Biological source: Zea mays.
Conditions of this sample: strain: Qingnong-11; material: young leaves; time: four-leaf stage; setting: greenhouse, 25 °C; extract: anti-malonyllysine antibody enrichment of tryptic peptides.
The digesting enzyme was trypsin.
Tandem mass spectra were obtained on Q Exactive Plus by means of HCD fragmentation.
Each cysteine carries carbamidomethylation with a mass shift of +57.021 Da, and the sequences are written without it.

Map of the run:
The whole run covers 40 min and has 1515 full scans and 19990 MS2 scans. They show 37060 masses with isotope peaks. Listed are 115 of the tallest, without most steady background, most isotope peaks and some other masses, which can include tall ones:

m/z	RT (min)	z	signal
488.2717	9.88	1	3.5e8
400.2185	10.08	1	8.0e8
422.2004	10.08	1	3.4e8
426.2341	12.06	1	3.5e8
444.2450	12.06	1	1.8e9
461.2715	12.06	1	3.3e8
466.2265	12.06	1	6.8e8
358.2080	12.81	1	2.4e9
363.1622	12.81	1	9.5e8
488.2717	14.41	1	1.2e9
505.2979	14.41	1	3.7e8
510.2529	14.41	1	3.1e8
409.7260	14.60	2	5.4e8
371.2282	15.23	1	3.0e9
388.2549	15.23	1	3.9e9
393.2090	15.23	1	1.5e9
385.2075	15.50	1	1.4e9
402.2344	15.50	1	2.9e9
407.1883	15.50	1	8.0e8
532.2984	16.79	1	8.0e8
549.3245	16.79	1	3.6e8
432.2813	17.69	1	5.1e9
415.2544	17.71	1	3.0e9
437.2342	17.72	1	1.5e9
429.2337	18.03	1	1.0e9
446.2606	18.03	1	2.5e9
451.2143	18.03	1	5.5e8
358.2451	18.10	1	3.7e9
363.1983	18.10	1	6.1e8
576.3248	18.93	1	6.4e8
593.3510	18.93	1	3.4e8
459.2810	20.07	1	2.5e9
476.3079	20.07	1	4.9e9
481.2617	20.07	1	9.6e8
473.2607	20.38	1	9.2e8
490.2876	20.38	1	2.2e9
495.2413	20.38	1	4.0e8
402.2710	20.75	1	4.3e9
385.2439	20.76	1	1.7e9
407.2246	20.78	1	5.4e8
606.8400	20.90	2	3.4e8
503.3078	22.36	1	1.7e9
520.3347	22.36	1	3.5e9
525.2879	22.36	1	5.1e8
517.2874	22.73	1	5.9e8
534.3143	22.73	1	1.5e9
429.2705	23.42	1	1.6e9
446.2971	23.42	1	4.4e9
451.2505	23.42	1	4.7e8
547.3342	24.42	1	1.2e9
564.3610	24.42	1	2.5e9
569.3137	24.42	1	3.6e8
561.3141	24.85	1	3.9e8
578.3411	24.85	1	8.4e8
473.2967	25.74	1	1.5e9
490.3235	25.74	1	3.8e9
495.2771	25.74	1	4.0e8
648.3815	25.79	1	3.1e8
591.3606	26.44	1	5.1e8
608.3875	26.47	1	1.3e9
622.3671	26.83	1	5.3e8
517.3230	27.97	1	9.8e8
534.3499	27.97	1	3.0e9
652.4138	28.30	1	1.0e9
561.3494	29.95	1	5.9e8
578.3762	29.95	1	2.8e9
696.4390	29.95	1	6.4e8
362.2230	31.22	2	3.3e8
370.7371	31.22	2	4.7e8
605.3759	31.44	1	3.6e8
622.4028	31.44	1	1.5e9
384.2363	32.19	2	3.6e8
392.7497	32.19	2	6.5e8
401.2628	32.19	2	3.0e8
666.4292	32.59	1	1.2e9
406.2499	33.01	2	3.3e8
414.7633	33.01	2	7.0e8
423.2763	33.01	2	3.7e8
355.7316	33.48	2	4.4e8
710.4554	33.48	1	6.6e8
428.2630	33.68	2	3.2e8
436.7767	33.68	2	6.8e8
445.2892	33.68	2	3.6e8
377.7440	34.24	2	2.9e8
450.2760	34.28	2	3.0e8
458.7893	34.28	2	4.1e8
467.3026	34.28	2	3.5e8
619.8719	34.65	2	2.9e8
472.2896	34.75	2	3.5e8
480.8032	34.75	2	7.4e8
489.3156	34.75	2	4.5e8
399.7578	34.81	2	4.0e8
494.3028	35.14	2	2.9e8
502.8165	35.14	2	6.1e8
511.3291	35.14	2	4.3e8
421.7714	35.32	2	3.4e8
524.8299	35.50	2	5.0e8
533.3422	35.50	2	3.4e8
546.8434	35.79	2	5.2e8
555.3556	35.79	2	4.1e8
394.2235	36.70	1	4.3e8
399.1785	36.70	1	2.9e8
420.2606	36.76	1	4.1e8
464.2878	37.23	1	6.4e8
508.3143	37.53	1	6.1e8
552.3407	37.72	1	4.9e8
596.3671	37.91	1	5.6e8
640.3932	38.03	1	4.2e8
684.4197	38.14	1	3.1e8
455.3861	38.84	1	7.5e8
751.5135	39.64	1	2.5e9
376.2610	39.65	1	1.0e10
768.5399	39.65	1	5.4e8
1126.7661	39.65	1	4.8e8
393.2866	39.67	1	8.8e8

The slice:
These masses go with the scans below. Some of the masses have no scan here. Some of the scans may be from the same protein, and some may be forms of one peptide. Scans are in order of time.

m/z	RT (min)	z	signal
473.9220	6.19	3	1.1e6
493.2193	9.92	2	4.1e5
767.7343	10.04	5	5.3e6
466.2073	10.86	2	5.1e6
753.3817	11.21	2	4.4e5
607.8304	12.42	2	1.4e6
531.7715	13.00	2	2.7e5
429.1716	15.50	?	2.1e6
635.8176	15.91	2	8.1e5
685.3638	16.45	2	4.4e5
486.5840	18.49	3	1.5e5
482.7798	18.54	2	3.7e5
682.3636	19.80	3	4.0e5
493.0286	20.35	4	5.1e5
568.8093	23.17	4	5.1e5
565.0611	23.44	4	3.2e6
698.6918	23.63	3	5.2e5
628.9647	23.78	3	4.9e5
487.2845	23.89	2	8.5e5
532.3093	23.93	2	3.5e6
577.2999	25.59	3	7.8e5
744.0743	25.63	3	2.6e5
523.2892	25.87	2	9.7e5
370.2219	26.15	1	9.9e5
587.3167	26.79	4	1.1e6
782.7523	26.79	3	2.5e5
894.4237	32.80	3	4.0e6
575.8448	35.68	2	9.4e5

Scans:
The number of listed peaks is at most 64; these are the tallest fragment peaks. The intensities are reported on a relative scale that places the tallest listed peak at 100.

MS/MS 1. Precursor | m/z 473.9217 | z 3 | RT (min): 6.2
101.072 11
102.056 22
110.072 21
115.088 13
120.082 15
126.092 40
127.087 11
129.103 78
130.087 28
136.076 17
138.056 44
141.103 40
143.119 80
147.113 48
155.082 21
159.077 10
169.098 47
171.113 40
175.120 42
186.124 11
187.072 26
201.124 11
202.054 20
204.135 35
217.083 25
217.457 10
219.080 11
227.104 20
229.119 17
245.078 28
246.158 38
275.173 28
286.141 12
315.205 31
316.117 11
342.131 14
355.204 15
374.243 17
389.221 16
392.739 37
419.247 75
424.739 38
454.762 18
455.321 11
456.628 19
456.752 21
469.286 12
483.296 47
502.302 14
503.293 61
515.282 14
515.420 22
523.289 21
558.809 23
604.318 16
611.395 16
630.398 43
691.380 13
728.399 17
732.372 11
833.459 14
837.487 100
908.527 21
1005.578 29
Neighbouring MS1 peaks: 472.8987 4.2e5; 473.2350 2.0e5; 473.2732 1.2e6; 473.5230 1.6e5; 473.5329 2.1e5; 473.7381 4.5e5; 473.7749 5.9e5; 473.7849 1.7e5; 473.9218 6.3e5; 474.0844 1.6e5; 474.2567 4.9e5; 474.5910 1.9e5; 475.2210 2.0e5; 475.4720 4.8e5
Rank 1: VADEPAPEKPAPAK
Confidence in the match: 99%
Assignments: 837.487 [y8], 143.119 [a2], 129.103 [y1-H2O], 419.247 [y8^2], 503.293 [y10^2], 147.113 [y1], 483.296 [y5], 171.113 [b2], 315.205 [y3], 1005.578 [y10], 130.087 [y1-NH3], 558.809 [y11-H2O^2], 102.056 [Imm-E], 523.289 [int(PAPEK)], 908.527 [y9], 454.762 [y9^2], 611.395 [y6], 355.204 [int(PEK)], 342.131 [int(DEP)], 286.141 [b3], 201.124 [y2-NH3], 316.117 [int(ADE)]

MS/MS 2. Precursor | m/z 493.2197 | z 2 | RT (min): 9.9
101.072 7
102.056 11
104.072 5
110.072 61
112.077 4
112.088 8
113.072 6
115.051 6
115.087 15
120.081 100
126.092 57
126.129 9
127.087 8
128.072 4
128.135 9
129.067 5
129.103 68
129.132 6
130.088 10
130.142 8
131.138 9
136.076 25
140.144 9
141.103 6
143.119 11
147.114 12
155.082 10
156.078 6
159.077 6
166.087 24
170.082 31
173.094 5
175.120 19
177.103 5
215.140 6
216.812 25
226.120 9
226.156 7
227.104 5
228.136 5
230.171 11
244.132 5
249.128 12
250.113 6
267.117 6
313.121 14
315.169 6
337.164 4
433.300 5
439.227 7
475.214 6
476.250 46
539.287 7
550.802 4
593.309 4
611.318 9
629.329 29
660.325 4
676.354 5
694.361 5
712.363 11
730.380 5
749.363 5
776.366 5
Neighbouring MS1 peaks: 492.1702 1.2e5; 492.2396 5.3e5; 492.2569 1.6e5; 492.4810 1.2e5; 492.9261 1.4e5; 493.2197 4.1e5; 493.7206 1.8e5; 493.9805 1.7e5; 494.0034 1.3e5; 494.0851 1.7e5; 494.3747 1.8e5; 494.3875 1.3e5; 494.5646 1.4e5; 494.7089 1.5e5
Rank 1: KDGTGK[Malonyl]M[Oxidation]F
Confidence in the match: 90%
Assignments: 120.081 [Imm-F], 166.087 [y1], 313.121 [y2], 249.128 [y2-CH4SO], 226.120 [b2-H2O], 244.132 [b2], 227.104 [b2-NH3], 337.164 [b6^2]

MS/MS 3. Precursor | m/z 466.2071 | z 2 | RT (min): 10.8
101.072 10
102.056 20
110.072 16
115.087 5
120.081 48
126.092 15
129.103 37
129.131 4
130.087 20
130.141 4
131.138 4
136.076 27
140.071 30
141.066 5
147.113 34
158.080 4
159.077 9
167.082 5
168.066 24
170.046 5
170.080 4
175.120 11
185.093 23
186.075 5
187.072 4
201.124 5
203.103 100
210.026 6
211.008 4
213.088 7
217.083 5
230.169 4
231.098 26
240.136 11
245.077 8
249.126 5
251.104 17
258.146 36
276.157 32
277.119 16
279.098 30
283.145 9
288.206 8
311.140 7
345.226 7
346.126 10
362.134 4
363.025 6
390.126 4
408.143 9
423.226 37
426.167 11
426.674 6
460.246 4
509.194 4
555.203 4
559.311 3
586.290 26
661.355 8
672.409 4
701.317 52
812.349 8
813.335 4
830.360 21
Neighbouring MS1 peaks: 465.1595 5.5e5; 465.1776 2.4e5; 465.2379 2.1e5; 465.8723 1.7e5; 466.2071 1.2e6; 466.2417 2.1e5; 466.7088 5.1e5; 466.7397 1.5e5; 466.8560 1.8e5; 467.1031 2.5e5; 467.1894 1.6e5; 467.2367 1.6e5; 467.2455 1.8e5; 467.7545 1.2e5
Rank 1: TEDYFEK
Confidence in the match: 99%
Assignments: 203.103 [a2], 701.317 [y5], 120.081 [Imm-F], 423.226 [y3], 129.103 [y1-H2O], 258.146 [y2-H2O], 147.113 [y1], 276.157 [y2], 279.098 [int(DY)], 136.076 [Imm-Y], 586.290 [y4], 231.098 [b2], 830.360 [y6], 130.087 [y1-NH3], 102.056 [Imm-E], 251.104 [int(DY-CO)], 277.119 [int(FE)], 426.167 [int(DYF)], 346.126 [b3], 408.143 [int(EDY)], 283.145 [int(YF-CO)], 245.077 [int(ED)], 812.349 [y6-H2O], 213.088 [b2-H2O], 311.140 [int(YF)], 249.126 [int(FE-CO)], 217.083 [int(ED-CO)], 555.203 [int(EDYF)], 390.126 [int(EDY-H2O)], 813.335 [y6-NH3], 509.194 [b4]

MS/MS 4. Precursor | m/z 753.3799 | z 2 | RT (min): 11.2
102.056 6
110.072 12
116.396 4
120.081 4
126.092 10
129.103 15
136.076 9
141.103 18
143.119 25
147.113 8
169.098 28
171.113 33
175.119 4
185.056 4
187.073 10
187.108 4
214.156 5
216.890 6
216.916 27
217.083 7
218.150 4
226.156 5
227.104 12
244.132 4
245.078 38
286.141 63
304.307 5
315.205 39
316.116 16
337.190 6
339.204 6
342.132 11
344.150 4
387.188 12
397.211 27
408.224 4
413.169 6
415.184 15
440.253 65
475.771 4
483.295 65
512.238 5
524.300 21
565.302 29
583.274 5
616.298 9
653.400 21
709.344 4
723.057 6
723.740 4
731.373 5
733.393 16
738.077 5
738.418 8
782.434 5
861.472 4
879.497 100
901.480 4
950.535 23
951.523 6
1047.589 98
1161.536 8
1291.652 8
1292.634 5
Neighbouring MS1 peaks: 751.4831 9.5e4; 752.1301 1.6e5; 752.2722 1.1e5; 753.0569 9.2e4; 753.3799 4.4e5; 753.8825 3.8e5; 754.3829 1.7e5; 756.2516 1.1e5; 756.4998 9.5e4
Against scan 1, this peptide measures about 86.00 Da heavier. Recurring here: scan 1's b2, b3, y1, y3 and y5.
Rank 1: VADEPAPEK[Malonyl]PAPAK
Confidence in the match: 99%
Assignments: 483.295 [y5], 286.141 [b3], 315.205 [y3], 171.113 [b2], 143.119 [a2], 316.116 [int(ADE)], 129.103 [y1-H2O], 415.184 [b4], 387.188 [a4], 342.132 [int(DEP)], 147.113 [y1], 102.056 [Imm-E], 413.169 [int(ADEP)], 337.190 [int(PAPA)], 583.274 [b6], 512.238 [b5], 218.150 [y2]

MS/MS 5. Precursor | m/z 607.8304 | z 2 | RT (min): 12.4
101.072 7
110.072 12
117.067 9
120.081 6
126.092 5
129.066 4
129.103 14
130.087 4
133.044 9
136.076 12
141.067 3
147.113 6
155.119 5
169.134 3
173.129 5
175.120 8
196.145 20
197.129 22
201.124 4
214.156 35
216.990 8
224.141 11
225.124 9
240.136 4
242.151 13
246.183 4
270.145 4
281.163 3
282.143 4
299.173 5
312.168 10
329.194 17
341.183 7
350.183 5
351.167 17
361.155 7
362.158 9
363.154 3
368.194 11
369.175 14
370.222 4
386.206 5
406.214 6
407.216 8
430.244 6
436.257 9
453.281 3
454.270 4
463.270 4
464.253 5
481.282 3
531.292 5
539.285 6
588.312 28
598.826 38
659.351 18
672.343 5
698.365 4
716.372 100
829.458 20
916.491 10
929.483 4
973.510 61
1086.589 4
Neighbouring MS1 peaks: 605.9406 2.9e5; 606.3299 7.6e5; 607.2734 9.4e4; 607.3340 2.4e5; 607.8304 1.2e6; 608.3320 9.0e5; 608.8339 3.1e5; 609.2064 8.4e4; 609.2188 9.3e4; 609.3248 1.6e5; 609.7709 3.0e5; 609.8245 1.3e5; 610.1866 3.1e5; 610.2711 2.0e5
Rank 1: QLGSIGAGTTPGR
Confidence in the match: 99%
Assignments: 716.372 [y8], 973.510 [y11], 598.826 [prec-H2O^2], 214.156 [a2], 588.312 [y6], 829.458 [y9], 659.351 [y7], 329.194 [y3], 369.175 [b4-NH3], 242.151 [b2], 368.194 [b4-H2O], 224.141 [b2-H2O], 916.491 [y10], 312.168 [y3-NH3], 225.124 [b2-NH3], 175.120 [y1], 101.072 [a1], 430.244 [y4], 539.285 [b6-NH3], 173.129 [int(SI-CO)], 299.173 [b3], 531.292 [y5], 386.206 [b4], 1086.589 [y12], 129.066 [int(GA)], 698.365 [y8-H2O], 201.124 [int(SI)], 282.143 [b3-NH3], 281.163 [b3-H2O], 481.282 [b5-H2O]

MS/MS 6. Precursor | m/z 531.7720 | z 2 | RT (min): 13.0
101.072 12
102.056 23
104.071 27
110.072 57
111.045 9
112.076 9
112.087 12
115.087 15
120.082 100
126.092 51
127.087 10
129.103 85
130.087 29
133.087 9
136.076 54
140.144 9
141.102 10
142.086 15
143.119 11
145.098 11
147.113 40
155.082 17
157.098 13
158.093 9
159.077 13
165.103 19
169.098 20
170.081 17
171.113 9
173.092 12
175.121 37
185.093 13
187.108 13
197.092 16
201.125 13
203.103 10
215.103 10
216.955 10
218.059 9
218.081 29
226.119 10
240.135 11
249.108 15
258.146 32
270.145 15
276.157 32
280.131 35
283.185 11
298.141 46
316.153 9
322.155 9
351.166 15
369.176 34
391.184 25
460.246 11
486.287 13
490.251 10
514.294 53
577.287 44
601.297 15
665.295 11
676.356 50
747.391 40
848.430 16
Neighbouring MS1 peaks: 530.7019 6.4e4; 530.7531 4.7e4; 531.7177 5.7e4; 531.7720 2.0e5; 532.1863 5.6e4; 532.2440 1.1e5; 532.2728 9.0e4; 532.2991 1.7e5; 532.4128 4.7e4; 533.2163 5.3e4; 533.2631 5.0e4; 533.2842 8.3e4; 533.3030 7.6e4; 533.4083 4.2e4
Rank 1: [Acetyl]-ATTAVSVDEK
Confidence in the match: 99%
Assignments: 129.103 [y1-H2O], 676.356 [y6], 298.141 [b3-H2O], 577.287 [y5], 747.391 [y7], 147.113 [y1], 369.176 [b4-H2O], 258.146 [y2-H2O], 276.157 [y2], 130.087 [y1-NH3], 391.184 [y3], 102.056 [Imm-E], 848.430 [y8], 197.092 [b2-H2O], 187.108 [a2], 215.103 [b2], 490.251 [y4], 316.153 [b3]

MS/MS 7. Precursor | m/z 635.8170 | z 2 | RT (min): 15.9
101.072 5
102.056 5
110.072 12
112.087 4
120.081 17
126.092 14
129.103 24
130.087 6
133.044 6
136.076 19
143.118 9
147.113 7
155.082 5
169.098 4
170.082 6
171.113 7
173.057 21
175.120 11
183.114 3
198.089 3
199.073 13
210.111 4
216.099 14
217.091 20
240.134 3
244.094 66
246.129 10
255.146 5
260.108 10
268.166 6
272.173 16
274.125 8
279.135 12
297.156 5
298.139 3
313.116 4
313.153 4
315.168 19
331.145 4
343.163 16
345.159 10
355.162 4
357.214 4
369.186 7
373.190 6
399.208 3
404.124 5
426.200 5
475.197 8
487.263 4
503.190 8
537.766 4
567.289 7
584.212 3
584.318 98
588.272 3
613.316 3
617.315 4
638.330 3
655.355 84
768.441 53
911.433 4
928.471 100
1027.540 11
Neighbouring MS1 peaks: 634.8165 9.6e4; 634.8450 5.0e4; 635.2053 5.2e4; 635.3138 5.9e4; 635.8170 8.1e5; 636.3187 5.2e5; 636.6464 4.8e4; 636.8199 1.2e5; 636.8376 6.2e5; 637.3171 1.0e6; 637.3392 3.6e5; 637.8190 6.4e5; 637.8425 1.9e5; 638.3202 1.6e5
Rank 1: N[Deamidated]GAVCLAPTNPR
Confidence in the match: 98%
Assignments: 928.471 [y8], 584.318 [y5], 655.355 [y6], 244.094 [b3], 768.441 [y7], 173.057 [b2], 315.168 [a4], 343.163 [b4], 272.173 [y2], 216.099 [a3], 175.120 [y1], 1027.540 [y9], 246.129 [int(CL-CO)], 260.108 [int(VC)], 345.159 [int(CLA)], 143.118 [int(AV-CO)], 475.197 [a5], 503.190 [b5], 274.125 [int(CL)], 171.113 [int(AV)], 369.186 [y3-NH3], 567.289 [y5-NH3], 133.044 [Imm-C(cam)], 373.190 [int(VCL)], 255.146 [y2-NH3], 169.098 [int(AP)], 313.153 [int(PTN)], 331.145 [int(AVC)], 112.087 [Imm-R-NH3], 487.263 [y4], 638.330 [y6-NH3]

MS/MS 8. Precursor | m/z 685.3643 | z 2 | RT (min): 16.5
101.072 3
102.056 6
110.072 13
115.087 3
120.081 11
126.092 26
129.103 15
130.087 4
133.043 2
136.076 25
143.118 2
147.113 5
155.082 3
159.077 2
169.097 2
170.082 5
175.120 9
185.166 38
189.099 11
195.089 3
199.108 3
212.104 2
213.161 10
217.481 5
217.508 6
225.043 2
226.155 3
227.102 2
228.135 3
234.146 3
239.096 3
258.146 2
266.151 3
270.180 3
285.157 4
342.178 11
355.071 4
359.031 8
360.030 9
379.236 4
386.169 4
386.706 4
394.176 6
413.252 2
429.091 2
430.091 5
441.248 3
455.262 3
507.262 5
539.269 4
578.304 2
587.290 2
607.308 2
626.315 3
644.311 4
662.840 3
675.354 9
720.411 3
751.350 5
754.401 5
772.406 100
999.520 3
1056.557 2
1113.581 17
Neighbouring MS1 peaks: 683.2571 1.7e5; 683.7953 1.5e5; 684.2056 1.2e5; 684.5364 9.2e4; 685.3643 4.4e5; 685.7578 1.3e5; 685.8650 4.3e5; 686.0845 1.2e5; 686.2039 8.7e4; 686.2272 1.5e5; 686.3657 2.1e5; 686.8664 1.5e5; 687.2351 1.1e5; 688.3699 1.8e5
Rank 1: VIGGGK[Malonyl]PPALCSK
Confidence in the match: 99%
Assignments: 772.406 [y7], 185.166 [a2], 129.103 [y1-H2O], 213.161 [b2], 675.354 [y6], 394.176 [y3], 147.113 [y1], 754.401 [y7-H2O], 507.262 [y4], 386.169 [int(GGGK[Malonyl])], 285.157 [int(IGGG)], 386.706 [y7^2], 130.087 [y1-NH3], 539.269 [int(PPALC)], 379.236 [int(PPAL)], 234.146 [y2], 228.135 [int(IGG)], 266.151 [int(PPA)], 270.180 [b3], 133.043 [Imm-C(cam)], 169.097 [int(PA)], 578.304 [y5]

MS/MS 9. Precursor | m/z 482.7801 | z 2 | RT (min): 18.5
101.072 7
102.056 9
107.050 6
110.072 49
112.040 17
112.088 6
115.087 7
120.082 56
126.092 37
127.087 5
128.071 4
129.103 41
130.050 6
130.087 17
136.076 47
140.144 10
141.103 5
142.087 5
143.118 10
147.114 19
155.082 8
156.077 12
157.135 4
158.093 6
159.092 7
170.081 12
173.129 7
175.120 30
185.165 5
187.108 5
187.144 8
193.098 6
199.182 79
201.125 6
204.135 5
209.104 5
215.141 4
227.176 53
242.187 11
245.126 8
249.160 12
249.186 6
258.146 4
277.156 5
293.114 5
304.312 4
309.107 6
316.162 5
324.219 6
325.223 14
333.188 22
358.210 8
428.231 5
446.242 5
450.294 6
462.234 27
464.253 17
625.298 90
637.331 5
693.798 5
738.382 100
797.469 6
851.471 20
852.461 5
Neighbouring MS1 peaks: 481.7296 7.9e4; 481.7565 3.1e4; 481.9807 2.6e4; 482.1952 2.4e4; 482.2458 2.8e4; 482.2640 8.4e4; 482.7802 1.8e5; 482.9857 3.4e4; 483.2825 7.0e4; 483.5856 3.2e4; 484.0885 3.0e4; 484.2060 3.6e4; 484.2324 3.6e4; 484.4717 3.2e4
Rank 1: LLIYEASR
Confidence in the match: 99%
Assignments: 738.382 [y6], 625.298 [y5], 199.182 [a2], 227.176 [b2], 136.076 [Imm-Y], 175.120 [y1], 462.234 [y4], 333.188 [y3], 851.471 [y7], 249.160 [int(IY-CO)], 102.056 [Imm-E], 245.126 [y2-NH3], 158.093 [y1-NH3], 112.088 [Imm-R-NH3], 316.162 [y3-NH3], 852.461 [y7 13C], 293.114 [int(YE)], 277.156 [int(IY)]

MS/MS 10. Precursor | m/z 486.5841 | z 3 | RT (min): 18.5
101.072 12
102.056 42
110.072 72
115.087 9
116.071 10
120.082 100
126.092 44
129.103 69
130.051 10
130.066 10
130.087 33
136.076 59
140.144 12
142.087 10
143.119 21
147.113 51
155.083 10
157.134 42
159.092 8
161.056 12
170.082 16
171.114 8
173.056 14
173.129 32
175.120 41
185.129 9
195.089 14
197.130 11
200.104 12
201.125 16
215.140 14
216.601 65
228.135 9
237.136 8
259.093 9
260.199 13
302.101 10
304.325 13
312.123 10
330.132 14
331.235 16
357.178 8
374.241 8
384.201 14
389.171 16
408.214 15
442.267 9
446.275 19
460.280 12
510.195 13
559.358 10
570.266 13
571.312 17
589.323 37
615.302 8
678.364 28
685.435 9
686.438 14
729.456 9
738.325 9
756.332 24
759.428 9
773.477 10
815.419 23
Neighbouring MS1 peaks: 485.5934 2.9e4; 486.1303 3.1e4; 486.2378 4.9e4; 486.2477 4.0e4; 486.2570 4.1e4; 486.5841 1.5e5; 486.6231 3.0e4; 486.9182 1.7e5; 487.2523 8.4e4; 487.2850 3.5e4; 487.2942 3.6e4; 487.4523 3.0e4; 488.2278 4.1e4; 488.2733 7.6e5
Rank 1: FVHGEEGLEEALK
Confidence in the match: 99%
Assignments: 120.082 [Imm-F], 110.072 [Imm-H], 129.103 [y1-H2O], 147.113 [y1], 102.056 [Imm-E], 589.323 [y5], 130.087 [y1-NH3], 756.332 [b7], 571.312 [y5-H2O], 331.235 [y3], 330.132 [int(EEA)], 384.201 [b3], 260.199 [y2], 570.266 [b5], 460.280 [y4], 312.123 [int(EEA-H2O)], 442.267 [y4-H2O], 738.325 [b7-H2O], 759.428 [y7]

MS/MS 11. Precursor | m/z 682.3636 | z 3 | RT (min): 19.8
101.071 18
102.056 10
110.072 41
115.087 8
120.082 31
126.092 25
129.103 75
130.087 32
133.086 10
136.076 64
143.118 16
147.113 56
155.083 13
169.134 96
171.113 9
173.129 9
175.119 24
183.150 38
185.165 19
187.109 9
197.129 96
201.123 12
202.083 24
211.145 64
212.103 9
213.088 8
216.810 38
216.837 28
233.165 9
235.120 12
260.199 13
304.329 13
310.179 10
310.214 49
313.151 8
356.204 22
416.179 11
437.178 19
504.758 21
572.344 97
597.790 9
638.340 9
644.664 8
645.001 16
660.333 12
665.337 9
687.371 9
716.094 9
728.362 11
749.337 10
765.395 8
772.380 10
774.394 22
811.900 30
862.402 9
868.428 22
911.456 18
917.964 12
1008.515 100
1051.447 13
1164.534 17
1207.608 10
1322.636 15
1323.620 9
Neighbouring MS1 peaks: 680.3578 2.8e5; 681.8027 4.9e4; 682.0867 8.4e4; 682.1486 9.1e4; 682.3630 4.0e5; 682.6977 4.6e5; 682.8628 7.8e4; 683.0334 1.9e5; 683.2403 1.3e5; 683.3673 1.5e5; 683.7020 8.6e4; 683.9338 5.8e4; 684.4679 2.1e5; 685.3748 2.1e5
Rank 1: IPVISNVDAQPHSDPNTIK
Confidence in the match: 99%
Assignments: 1008.515 [y9], 572.344 [y5], 197.129 [int(PV)], 169.134 [int(PV-CO)], 129.103 [y1-H2O], 211.145 [b2], 147.113 [y1], 310.214 [b3], 110.072 [Imm-H], 183.150 [a2], 130.087 [y1-NH3], 811.900 [y15^2], 202.083 [int(SN)], 774.394 [y7], 868.428 [y16^2], 504.758 [y9^2], 437.178 [int(PHSD)], 101.071 [Imm-Q], 911.456 [y8], 645.001 [y18^3 13C], 1322.636 [y12], 260.199 [y2], 235.120 [int(PH)], 917.964 [y17^2], 201.123 [int(IS)], 728.362 [b14-H2O^2], 416.179 [int(SNVD)], 1207.608 [y11], 212.103 [int(PN)], 687.371 [y6], 173.129 [int(IS-CO)], 1323.620 [y12 13C], 313.151 [int(PNT)], 644.664 [y18^3], 213.088 [int(DP)]

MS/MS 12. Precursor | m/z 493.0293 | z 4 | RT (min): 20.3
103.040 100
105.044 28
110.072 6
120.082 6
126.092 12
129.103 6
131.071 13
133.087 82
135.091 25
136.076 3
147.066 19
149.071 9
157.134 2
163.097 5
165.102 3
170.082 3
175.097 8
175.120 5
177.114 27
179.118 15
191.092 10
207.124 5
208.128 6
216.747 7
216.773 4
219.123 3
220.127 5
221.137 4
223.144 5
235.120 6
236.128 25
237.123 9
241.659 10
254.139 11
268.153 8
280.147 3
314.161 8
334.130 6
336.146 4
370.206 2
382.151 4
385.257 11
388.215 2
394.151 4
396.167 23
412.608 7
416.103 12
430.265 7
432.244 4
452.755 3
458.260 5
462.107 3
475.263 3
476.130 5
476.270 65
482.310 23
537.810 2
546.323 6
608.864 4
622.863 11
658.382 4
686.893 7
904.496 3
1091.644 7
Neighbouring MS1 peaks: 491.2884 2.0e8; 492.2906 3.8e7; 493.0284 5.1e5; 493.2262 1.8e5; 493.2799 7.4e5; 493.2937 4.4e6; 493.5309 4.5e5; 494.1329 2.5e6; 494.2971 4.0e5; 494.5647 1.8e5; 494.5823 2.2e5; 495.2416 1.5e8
Rank 1: LTRPELGHLGK[Malonyl]AGAPPLR
Confidence in the match: 60%
Alternative assignments: none of these (40%)
Assignments: 482.310 [y4], 385.257 [y3], 241.659 [y4^2], 686.893 [y13^2], 110.072 [Imm-H], 175.120 [y1], 458.260 [y13^3], 452.755 [b8^2], 904.496 [b8], 537.810 [b10^2]

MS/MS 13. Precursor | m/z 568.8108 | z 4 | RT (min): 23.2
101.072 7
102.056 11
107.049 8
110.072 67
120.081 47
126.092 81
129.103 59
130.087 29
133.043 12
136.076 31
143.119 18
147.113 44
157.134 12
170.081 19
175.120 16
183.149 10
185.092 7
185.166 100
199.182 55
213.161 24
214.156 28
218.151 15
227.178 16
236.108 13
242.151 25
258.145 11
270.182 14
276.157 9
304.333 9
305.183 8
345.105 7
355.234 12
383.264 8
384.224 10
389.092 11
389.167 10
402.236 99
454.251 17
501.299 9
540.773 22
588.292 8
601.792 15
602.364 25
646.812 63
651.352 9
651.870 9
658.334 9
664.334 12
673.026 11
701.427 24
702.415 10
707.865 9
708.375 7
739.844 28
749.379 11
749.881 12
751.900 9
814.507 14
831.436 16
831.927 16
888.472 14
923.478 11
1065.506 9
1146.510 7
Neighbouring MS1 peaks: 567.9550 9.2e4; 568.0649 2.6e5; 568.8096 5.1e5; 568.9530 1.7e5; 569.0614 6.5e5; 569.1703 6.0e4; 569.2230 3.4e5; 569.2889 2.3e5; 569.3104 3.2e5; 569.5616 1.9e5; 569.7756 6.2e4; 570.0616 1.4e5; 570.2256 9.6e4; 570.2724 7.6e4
Rank 1: LVK[Malonyl]ALCAEHNVHLVTVPSAK
Confidence in the match: 99%
Assignments: 185.166 [a2], 402.236 [y4], 110.072 [Imm-H], 129.103 [y1-H2O], 147.113 [y1], 130.087 [y1-NH3], 242.151 [y5-H2O^2], 602.364 [y6], 213.161 [b2], 701.427 [y7], 831.927 [y15^2 13C], 831.436 [y15^2], 218.151 [y2], 814.507 [y8], 133.043 [Imm-C(cam)], 923.478 [y17^2], 102.056 [Imm-E], 384.224 [y4-H2O], 501.299 [y5], 305.183 [y3]

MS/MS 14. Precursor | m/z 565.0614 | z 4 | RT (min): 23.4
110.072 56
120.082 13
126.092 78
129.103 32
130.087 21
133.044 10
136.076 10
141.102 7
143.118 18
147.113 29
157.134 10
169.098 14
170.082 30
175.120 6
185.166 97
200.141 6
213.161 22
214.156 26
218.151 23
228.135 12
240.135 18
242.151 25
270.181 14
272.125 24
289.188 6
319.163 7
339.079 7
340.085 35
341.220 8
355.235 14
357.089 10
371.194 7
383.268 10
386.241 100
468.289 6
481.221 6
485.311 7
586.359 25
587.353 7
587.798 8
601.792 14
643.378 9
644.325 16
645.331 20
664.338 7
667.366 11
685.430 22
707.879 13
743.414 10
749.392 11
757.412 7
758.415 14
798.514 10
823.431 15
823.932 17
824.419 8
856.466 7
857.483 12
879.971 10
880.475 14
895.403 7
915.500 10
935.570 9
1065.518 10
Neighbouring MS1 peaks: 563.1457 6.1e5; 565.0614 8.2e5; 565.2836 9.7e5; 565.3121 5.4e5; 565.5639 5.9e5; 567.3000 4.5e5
Rank 1: LVK[Malonyl]ALCAEHNVHLVTVPAAK at M+1
Confidence in the match: 90%
Assignments: 386.241 [y4], 185.166 [a2], 110.072 [Imm-H], 129.103 [y1-H2O], 147.113 [y1], 586.359 [y6], 218.151 [y2], 685.430 [y7], 213.161 [b2], 130.087 [y1-NH3], 240.135 [int(PAA)], 823.932 [y15^2 13C], 823.431 [y15^2], 880.475 [y16^2 13C], 169.098 [int(PA)], 798.514 [y8], 915.500 [y17^2], 133.044 [Imm-C(cam)], 743.414 [y14^2], 879.971 [y16^2], 643.378 [y12^2], 935.570 [y9], 485.311 [y5], 587.353 [y6 13C], 141.102 [int(PA-CO)], 289.188 [y3], 200.141 [y2-H2O], 468.289 [y9^2]

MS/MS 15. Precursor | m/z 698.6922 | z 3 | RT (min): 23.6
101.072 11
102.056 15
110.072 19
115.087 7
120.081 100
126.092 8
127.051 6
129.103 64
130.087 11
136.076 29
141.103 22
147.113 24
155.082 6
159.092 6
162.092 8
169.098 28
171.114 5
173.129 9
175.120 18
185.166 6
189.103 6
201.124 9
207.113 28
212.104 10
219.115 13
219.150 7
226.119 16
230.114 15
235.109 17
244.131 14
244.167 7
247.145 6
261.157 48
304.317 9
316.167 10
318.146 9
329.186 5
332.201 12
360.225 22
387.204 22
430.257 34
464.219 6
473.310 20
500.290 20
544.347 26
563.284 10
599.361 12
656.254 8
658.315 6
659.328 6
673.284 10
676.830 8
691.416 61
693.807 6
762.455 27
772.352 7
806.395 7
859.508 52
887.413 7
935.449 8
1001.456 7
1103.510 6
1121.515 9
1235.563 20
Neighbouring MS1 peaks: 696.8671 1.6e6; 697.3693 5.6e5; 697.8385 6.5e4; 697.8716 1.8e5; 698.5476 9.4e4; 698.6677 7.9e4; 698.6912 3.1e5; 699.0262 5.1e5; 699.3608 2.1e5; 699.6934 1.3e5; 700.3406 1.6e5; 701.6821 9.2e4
Rank 1: FSTQVKDEEGNPAFALVNK
Confidence in the match: 99%
Assignments: 120.081 [Imm-F], 129.103 [y1-H2O], 691.416 [y6], 859.508 [y8], 261.157 [y2], 430.257 [y8^2], 169.098 [int(PA)], 207.113 [a2], 762.455 [y7], 544.347 [y5], 147.113 [y1], 387.204 [int(PAFA)], 141.103 [int(PA-CO)], 360.225 [y3], 473.310 [y4], 500.290 [int(PAFAL)], 1235.563 [b11], 235.109 [b2], 102.056 [Imm-E], 230.114 [int(TQ)], 244.131 [y2-NH3], 219.115 [int(AF)], 599.361 [int(PAFALV)], 332.201 [int(FAL)], 130.087 [y1-NH3], 101.072 [Imm-Q], 212.104 [int(NP)], 316.167 [int(PAF)], 563.284 [b5], 318.146 [b3-H2O], 1121.515 [b10], 935.449 [b8], 1103.510 [b10-H2O], 464.219 [b4], 329.186 [int(TQV)]

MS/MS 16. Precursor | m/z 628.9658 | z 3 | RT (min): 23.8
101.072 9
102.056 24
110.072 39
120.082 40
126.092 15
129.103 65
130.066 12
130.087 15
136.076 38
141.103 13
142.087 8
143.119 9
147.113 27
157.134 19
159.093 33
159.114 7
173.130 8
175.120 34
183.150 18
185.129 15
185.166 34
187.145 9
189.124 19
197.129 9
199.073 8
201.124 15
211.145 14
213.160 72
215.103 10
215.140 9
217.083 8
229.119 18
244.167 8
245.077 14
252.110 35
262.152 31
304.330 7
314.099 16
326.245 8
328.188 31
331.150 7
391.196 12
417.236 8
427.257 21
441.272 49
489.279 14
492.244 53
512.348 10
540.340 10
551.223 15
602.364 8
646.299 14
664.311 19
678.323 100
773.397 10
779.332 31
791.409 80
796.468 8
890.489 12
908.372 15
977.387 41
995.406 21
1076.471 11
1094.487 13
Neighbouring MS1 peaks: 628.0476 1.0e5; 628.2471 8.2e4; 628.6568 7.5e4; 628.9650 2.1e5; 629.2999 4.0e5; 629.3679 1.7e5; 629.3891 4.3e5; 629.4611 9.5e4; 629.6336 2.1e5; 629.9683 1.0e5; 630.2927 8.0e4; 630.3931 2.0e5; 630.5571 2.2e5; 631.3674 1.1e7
Rank 1: HNPDSLDESVLWTESR
Confidence in the match: 99%
Assignments: 678.323 [y5], 791.409 [y6], 213.160 [int(VL)], 492.244 [y4], 110.072 [Imm-H], 252.110 [b2], 185.166 [int(VL-CO)], 175.120 [y1], 159.093 [Imm-W], 262.152 [y2], 779.332 [b7], 102.056 [Imm-E], 995.406 [b9], 664.311 [b6], 229.119 [int(LD)], 201.124 [int(SL)], 551.223 [b5], 908.372 [b8], 245.077 [int(DE)], 646.299 [b6-H2O], 1094.487 [b10], 391.196 [y3], 1076.471 [b10-H2O], 773.397 [y6-H2O], 199.073 [int(ES-H2O)], 217.083 [int(ES)], 173.130 [int(SL-CO)], 331.150 [b3-H2O]

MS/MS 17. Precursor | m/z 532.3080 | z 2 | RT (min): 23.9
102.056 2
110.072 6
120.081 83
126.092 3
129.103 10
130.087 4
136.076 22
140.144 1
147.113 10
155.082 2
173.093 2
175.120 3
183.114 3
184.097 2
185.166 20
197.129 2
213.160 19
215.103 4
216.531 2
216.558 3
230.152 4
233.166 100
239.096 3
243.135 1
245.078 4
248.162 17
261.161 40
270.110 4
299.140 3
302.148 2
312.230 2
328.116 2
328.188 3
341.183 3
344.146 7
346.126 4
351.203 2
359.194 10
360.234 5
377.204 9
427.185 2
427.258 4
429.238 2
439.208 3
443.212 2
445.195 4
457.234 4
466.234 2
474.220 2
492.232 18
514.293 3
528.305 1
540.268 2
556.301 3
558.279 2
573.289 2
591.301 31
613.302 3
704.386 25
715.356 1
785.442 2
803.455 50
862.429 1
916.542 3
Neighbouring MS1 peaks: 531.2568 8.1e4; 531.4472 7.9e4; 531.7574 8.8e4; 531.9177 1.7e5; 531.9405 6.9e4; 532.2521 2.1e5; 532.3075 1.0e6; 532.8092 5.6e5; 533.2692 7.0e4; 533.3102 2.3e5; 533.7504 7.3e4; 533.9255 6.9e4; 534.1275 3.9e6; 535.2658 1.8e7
Rank 1: FIVIVDETK
Confidence in the match: 99%
Assignments: 233.166 [a2], 120.081 [Imm-F], 803.455 [y7], 261.161 [b2], 591.301 [y5], 704.386 [y6], 185.166 [int(IV-CO)], 213.160 [int(IV)], 492.232 [y4], 248.162 [y2], 129.103 [y1-H2O], 359.194 [y3-H2O], 147.113 [y1], 377.204 [y3], 344.146 [int(VDE)], 130.087 [y1-NH3], 215.103 [int(VD)], 457.234 [int(IVDE)], 445.195 [int(VDET)], 245.078 [int(DE)], 427.258 [int(VIVD)], 346.126 [int(DET)], 230.152 [y2-H2O], 328.188 [int(IVD)], 916.542 [y8], 474.220 [y4-H2O], 785.442 [y7-H2O], 312.230 [int(VIV)], 102.056 [Imm-E], 573.289 [y5-H2O], 328.116 [int(DET-H2O)]

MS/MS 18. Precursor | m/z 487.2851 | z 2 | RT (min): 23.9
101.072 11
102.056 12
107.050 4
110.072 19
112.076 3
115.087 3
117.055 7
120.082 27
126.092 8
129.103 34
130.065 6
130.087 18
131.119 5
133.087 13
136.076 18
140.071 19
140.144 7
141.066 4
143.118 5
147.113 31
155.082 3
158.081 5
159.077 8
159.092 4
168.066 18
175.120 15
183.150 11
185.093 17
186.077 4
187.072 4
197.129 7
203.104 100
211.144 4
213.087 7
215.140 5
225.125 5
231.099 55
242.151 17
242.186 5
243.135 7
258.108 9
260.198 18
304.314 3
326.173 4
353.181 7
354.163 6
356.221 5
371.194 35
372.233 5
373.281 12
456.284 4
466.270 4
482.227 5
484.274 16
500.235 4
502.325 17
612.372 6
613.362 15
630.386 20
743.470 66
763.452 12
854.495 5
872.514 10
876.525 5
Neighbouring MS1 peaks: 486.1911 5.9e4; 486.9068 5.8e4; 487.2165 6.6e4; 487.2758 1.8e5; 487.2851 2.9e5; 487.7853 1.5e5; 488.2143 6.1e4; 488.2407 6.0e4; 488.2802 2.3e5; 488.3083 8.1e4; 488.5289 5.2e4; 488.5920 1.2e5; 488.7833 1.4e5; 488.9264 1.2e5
Rank 1: TELQELLK
Confidence in the match: 99%
Assignments: 203.104 [a2], 743.470 [y6], 231.099 [b2], 371.194 [int(ELQ)], 129.103 [y1-H2O], 147.113 [y1], 630.386 [y5], 260.198 [y2], 130.087 [y1-NH3], 242.151 [int(LQ)], 502.325 [y4], 484.274 [int(LQEL)], 613.362 [y5-NH3], 373.281 [y3], 102.056 [Imm-E], 101.072 [Imm-Q], 872.514 [y7], 258.108 [int(QE)], 213.087 [b2-H2O], 243.135 [int(EL)], 353.181 [int(ELQ-H2O)], 612.372 [y5-H2O], 225.125 [int(EL-H2O)], 242.186 [y2-H2O], 215.140 [int(EL-CO)], 854.495 [y7-H2O], 356.221 [int(ELL)], 326.173 [b3-H2O], 500.235 [int(ELQE)]

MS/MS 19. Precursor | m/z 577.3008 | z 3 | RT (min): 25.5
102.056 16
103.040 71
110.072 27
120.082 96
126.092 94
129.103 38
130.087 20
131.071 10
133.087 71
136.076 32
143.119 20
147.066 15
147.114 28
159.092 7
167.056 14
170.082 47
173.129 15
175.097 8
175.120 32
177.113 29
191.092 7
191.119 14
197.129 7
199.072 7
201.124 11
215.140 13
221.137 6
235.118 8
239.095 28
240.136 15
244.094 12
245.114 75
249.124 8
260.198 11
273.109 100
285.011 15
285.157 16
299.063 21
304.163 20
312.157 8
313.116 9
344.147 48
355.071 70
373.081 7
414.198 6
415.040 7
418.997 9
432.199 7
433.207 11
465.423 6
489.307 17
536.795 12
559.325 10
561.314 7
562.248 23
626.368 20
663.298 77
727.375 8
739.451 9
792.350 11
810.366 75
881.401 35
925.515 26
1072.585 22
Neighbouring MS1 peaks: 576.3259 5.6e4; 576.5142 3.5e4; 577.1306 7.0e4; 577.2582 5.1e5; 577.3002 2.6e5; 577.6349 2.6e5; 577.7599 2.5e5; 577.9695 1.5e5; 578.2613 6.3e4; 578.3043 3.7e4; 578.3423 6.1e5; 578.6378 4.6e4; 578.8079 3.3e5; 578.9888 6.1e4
Rank 1: K[Malonyl]NESIFGELHTQIK
Confidence in the match: 98%
Assignments: 120.082 [Imm-F], 129.103 [y1-H2O], 147.114 [y1], 110.072 [Imm-H], 925.515 [y8], 1072.585 [y9], 130.087 [y1-NH3], 626.368 [y5], 489.307 [y4], 102.056 [Imm-E], 536.795 [y9^2], 260.198 [y2], 739.451 [y6]

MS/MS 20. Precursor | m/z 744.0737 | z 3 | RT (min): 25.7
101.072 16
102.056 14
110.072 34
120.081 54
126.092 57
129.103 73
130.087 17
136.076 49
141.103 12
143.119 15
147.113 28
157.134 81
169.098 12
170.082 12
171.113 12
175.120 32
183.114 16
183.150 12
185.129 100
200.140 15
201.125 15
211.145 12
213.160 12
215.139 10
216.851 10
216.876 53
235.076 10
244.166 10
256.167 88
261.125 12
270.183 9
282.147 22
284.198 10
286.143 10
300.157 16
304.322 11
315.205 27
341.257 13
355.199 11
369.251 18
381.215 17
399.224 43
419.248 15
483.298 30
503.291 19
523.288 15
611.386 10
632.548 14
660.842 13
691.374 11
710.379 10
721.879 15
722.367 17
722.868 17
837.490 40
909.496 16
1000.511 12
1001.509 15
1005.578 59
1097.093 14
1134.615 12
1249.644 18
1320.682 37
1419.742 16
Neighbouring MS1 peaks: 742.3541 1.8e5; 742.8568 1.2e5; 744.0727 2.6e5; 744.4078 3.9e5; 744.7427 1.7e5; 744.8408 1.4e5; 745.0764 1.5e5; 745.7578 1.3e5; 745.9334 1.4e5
Relative to scan 4, this peptide measures about 724.45 Da heavier. The peaks in common include that scan's y1, y3 and y5.
Rank 1: ALAIVEK[Malonyl]VADEPAPEKPAPAK
Confidence in the match: 99%
Assignments: 185.129 [b2], 256.167 [b3], 157.134 [a2], 129.103 [y1-H2O], 1005.578 [y10], 837.490 [y8], 1320.682 [y13], 483.298 [y5], 147.113 [y1], 315.205 [y3], 503.291 [y10^2], 369.251 [b4], 1249.644 [y12], 130.087 [y1-NH3], 1419.742 [y14], 143.119 [int(VA-CO)], 200.140 [y2-H2O], 419.248 [y8^2], 201.125 [y2-NH3], 523.288 [int(PAPEK)], 102.056 [Imm-E], 660.842 [y13^2], 341.257 [a4], 171.113 [int(VA)], 213.160 [int(IV)], 169.098 [int(PA)], 141.103 [int(PA-CO)], 1134.615 [y11], 355.199 [int(PEK)], 286.143 [int(VAD)], 710.379 [y14^2], 284.198 [int(AIV)], 611.386 [y6]

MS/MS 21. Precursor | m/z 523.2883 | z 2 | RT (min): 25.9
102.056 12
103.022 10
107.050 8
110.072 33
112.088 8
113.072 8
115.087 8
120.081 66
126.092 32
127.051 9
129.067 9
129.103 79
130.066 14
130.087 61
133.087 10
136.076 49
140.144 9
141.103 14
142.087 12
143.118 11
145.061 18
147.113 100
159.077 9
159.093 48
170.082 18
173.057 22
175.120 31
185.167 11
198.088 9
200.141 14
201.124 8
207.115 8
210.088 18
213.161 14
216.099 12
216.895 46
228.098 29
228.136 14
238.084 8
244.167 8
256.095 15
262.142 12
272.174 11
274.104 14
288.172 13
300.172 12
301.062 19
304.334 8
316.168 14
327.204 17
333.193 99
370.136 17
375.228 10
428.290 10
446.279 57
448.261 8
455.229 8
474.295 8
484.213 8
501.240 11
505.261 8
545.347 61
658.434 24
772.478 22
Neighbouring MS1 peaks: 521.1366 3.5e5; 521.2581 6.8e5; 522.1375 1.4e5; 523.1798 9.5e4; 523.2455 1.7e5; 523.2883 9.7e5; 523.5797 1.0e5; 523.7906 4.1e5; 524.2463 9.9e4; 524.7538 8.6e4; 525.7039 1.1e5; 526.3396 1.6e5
Rank 1: DGTNIVLWK
Confidence in the match: 99%
Assignments: 147.113 [y1], 333.193 [y2], 129.103 [y1-H2O], 545.347 [y4], 130.087 [y1-NH3], 446.279 [y3], 159.093 [Imm-W], 658.434 [y5], 173.057 [b2], 772.478 [y6], 145.061 [a2], 327.204 [int(NIV)], 370.136 [b4-H2O], 256.095 [b3-H2O], 200.141 [int(NI-CO)], 213.161 [int(IV)], 228.136 [int(NI)], 316.168 [y2-NH3], 274.104 [b3], 300.172 [int(LW)], 216.099 [int(TN)], 272.174 [int(LW-CO)], 185.167 [int(IV-CO)], 198.088 [int(TN-H2O)], 159.077 [int(GT)], 484.213 [b5-NH3]

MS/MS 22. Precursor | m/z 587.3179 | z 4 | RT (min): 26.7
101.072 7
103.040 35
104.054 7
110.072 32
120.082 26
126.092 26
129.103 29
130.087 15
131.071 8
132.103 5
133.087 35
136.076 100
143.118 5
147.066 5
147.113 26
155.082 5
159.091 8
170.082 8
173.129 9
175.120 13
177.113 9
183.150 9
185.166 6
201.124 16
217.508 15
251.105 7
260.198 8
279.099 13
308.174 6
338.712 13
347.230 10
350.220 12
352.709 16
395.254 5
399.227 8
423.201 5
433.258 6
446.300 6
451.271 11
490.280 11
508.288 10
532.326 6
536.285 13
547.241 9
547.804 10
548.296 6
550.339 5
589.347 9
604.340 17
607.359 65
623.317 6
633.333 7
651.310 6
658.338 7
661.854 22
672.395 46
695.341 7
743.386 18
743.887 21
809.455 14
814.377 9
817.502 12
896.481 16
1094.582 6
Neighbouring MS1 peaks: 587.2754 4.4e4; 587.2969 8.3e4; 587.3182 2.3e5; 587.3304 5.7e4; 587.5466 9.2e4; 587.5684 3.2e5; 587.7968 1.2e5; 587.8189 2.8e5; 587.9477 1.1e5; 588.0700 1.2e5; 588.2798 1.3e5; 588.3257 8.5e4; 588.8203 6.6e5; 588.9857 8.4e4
Rank 1: VIHTVGPIYDLDK[Malonyl]HPEVSLK
Confidence in the match: 99%
Assignments: 136.076 [Imm-Y], 607.359 [b6], 672.395 [y6], 110.072 [Imm-H], 129.103 [y1-H2O], 147.113 [y1], 352.709 [b7^2], 201.124 [int(TV)], 130.087 [y1-NH3], 809.455 [y7], 279.099 [int(YD)], 350.220 [b3], 817.502 [b8], 451.271 [b4], 347.230 [y3], 173.129 [int(TV-CO)], 589.347 [b6-H2O], 260.198 [y2], 251.105 [int(YD-CO)], 532.326 [b5-H2O], 185.166 [a2], 548.296 [b10^2], 433.258 [b4-H2O], 446.300 [y4], 155.082 [int(GP)], 550.339 [b5]

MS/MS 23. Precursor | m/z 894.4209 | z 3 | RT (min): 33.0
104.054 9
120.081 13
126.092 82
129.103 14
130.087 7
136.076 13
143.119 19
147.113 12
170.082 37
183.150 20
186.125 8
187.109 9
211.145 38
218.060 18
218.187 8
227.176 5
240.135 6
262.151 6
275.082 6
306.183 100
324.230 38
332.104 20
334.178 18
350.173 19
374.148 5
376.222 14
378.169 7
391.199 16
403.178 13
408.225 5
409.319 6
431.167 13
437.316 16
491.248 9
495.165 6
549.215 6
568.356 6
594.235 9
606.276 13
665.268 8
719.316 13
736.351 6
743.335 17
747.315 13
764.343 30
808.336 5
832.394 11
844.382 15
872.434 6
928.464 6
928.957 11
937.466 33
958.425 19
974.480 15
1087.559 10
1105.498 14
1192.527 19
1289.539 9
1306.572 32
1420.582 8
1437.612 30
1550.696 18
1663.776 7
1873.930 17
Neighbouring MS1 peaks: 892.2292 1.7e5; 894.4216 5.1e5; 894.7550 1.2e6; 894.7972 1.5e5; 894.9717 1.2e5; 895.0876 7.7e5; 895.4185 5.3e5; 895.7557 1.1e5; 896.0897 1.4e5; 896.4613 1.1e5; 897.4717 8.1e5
Rank 1: K[Malonyl]YGCNVPLLLMNSFNTHDDTQK
Confidence in the match: 99%
Assignments: 324.230 [int(PLL)], 937.466 [y16^2], 1306.572 [y11], 1437.612 [y12], 332.104 [int(GCN)], 350.173 [a2], 958.425 [y8], 1192.527 [y10], 1550.696 [y13], 1873.930 [y16], 743.335 [y6], 437.316 [int(PLLL)], 844.382 [y7], 1105.498 [y9], 129.103 [y1-H2O], 376.222 [y3], 136.076 [Imm-Y], 606.276 [y5], 431.167 [int(GCNV)], 120.081 [Imm-F], 719.316 [y12^2], 147.113 [y1], 928.957 [y16-NH3^2], 832.394 [y14^2], 1289.539 [y11-NH3], 491.248 [y4], 187.109 [a1], 104.054 [Imm-M], 1420.582 [y12-NH3], 378.169 [b2], 130.087 [y1-NH3], 1663.776 [y14], 928.464 [y16-H2O^2], 495.165 [int(YGCN)], 568.356 [int(PLLLM)], 374.148 [int(CNV)], 808.336 [b6]

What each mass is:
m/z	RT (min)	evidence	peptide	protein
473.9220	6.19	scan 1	VADEPAPEKPAPAK	Remorin (A0A3L6FVU1)
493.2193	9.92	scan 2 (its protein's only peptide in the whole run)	KDGTGK[Malonyl]M[Oxidation]F	D-cysteine desulfhydrase (A0A1D6HLQ2) (rests on one peptide)
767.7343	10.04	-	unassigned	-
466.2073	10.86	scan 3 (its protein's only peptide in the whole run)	TEDYFEK	PSAO (rests on one peptide)
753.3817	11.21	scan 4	VADEPAPEK[Malonyl]PAPAK	Remorin (A0A3L6FVU1)
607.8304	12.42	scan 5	QLGSIGAGTTPGR	Large ribosomal subunit protein uL3c (B6UF84)
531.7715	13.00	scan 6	[Acetyl]-ATTAVSVDEK	UTP--glucose-1-phosphate uridylyltransferase (A0A804QDP3)
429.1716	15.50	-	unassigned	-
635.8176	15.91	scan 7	N[Deamidated]GAVCLAPTNPR	Ricin B-like lectin R40C1 (A0A317YG24)
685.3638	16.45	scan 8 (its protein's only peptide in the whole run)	VIGGGK[Malonyl]PPALCSK	Endosomal targeting BRO1-like domain-containing protein (A0A1D6KRZ6) (rests on one peptide)
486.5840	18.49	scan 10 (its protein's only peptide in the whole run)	FVHGEEGLEEALK	Tyrosine--tRNA ligase (B4FWY6) (rests on one peptide)
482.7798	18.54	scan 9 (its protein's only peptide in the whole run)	LLIYEASR	uracil phosphoribosyltransferase (A0A3L6E6X5) (rests on one peptide)
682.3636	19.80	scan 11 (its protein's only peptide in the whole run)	IPVISNVDAQPHSDPNTIK	MCAT (rests on one peptide)
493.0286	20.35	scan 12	LTRPELGHLGK[Malonyl]AGAPPLR (uncertain)	Large ribosomal subunit protein uL3c (B6UF84), if the peptide is right
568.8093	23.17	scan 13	LVK[Malonyl]ALCAEHNVHLVTVPSAK	a variant or close relative of 40S ribosomal protein S12 (A0A3L6E3Y0)
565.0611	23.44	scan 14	LVK[Malonyl]ALCAEHNVHLVTVPAAK at M+1	40S ribosomal protein S12 (A0A3L6E3Y0)
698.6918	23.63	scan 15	FSTQVKDEEGNPAFALVNK	Ricin B-like lectin R40C1 (A0A317YG24)
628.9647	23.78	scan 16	HNPDSLDESVLWTESR	a variant or close relative of Ricin B-like lectin R40C1 (A0A317YG24)
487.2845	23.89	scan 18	TELQELLK	Uncharacterized protein sll0103 (A0A8J8XUX6)
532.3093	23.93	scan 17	FIVIVDETK	ribose-5-phosphate isomerase (A0A1D6HTG4)
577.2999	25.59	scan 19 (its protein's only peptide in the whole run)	K[Malonyl]NESIFGELHTQIK	POR1 (rests on one peptide)
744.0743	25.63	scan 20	ALAIVEK[Malonyl]VADEPAPEKPAPAK	Remorin (A0A3L6FVU1)
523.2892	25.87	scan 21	DGTNIVLWK	Ricin B-like lectin R40C1 (A0A317YG24)
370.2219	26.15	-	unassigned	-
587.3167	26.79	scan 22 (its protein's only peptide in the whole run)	VIHTVGPIYDLDK[Malonyl]HPEVSLK	Macro domain-containing protein (C0PAT3) (rests on one peptide)
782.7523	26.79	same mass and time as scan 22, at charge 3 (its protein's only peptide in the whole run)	VIHTVGPIYDLDK[Malonyl]HPEVSLK	Macro domain-containing protein (C0PAT3) (rests on one peptide)
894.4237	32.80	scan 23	K[Malonyl]YGCNVPLLLMNSFNTHDDTQK	UTP--glucose-1-phosphate uridylyltransferase (A0A804QDP3)
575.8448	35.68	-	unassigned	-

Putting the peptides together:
- Scans 1, 4 and 20: 2 peptides of Remorin (REMO_0, A0A3L6FVU1). These scans cover residues 55-75 of its 205 residues.
- Scans 6 and 23: 2 peptides of UTP--glucose-1-phosphate uridylyltransferase (LOC100191846, A0A804QDP3). These scans cover residues 2-11 and 128-149 of its 522 residues.
- Scans 7, 15, 16 and 21: 4 peptides of Ricin B-like lectin R40C1 (R40C1_1, A0A317YG24) or of its close relatives.
- Scans 13 and 14: 2 peptides of 40S ribosomal protein S12 (RPS12_1, A0A3L6E3Y0) or of its close relatives.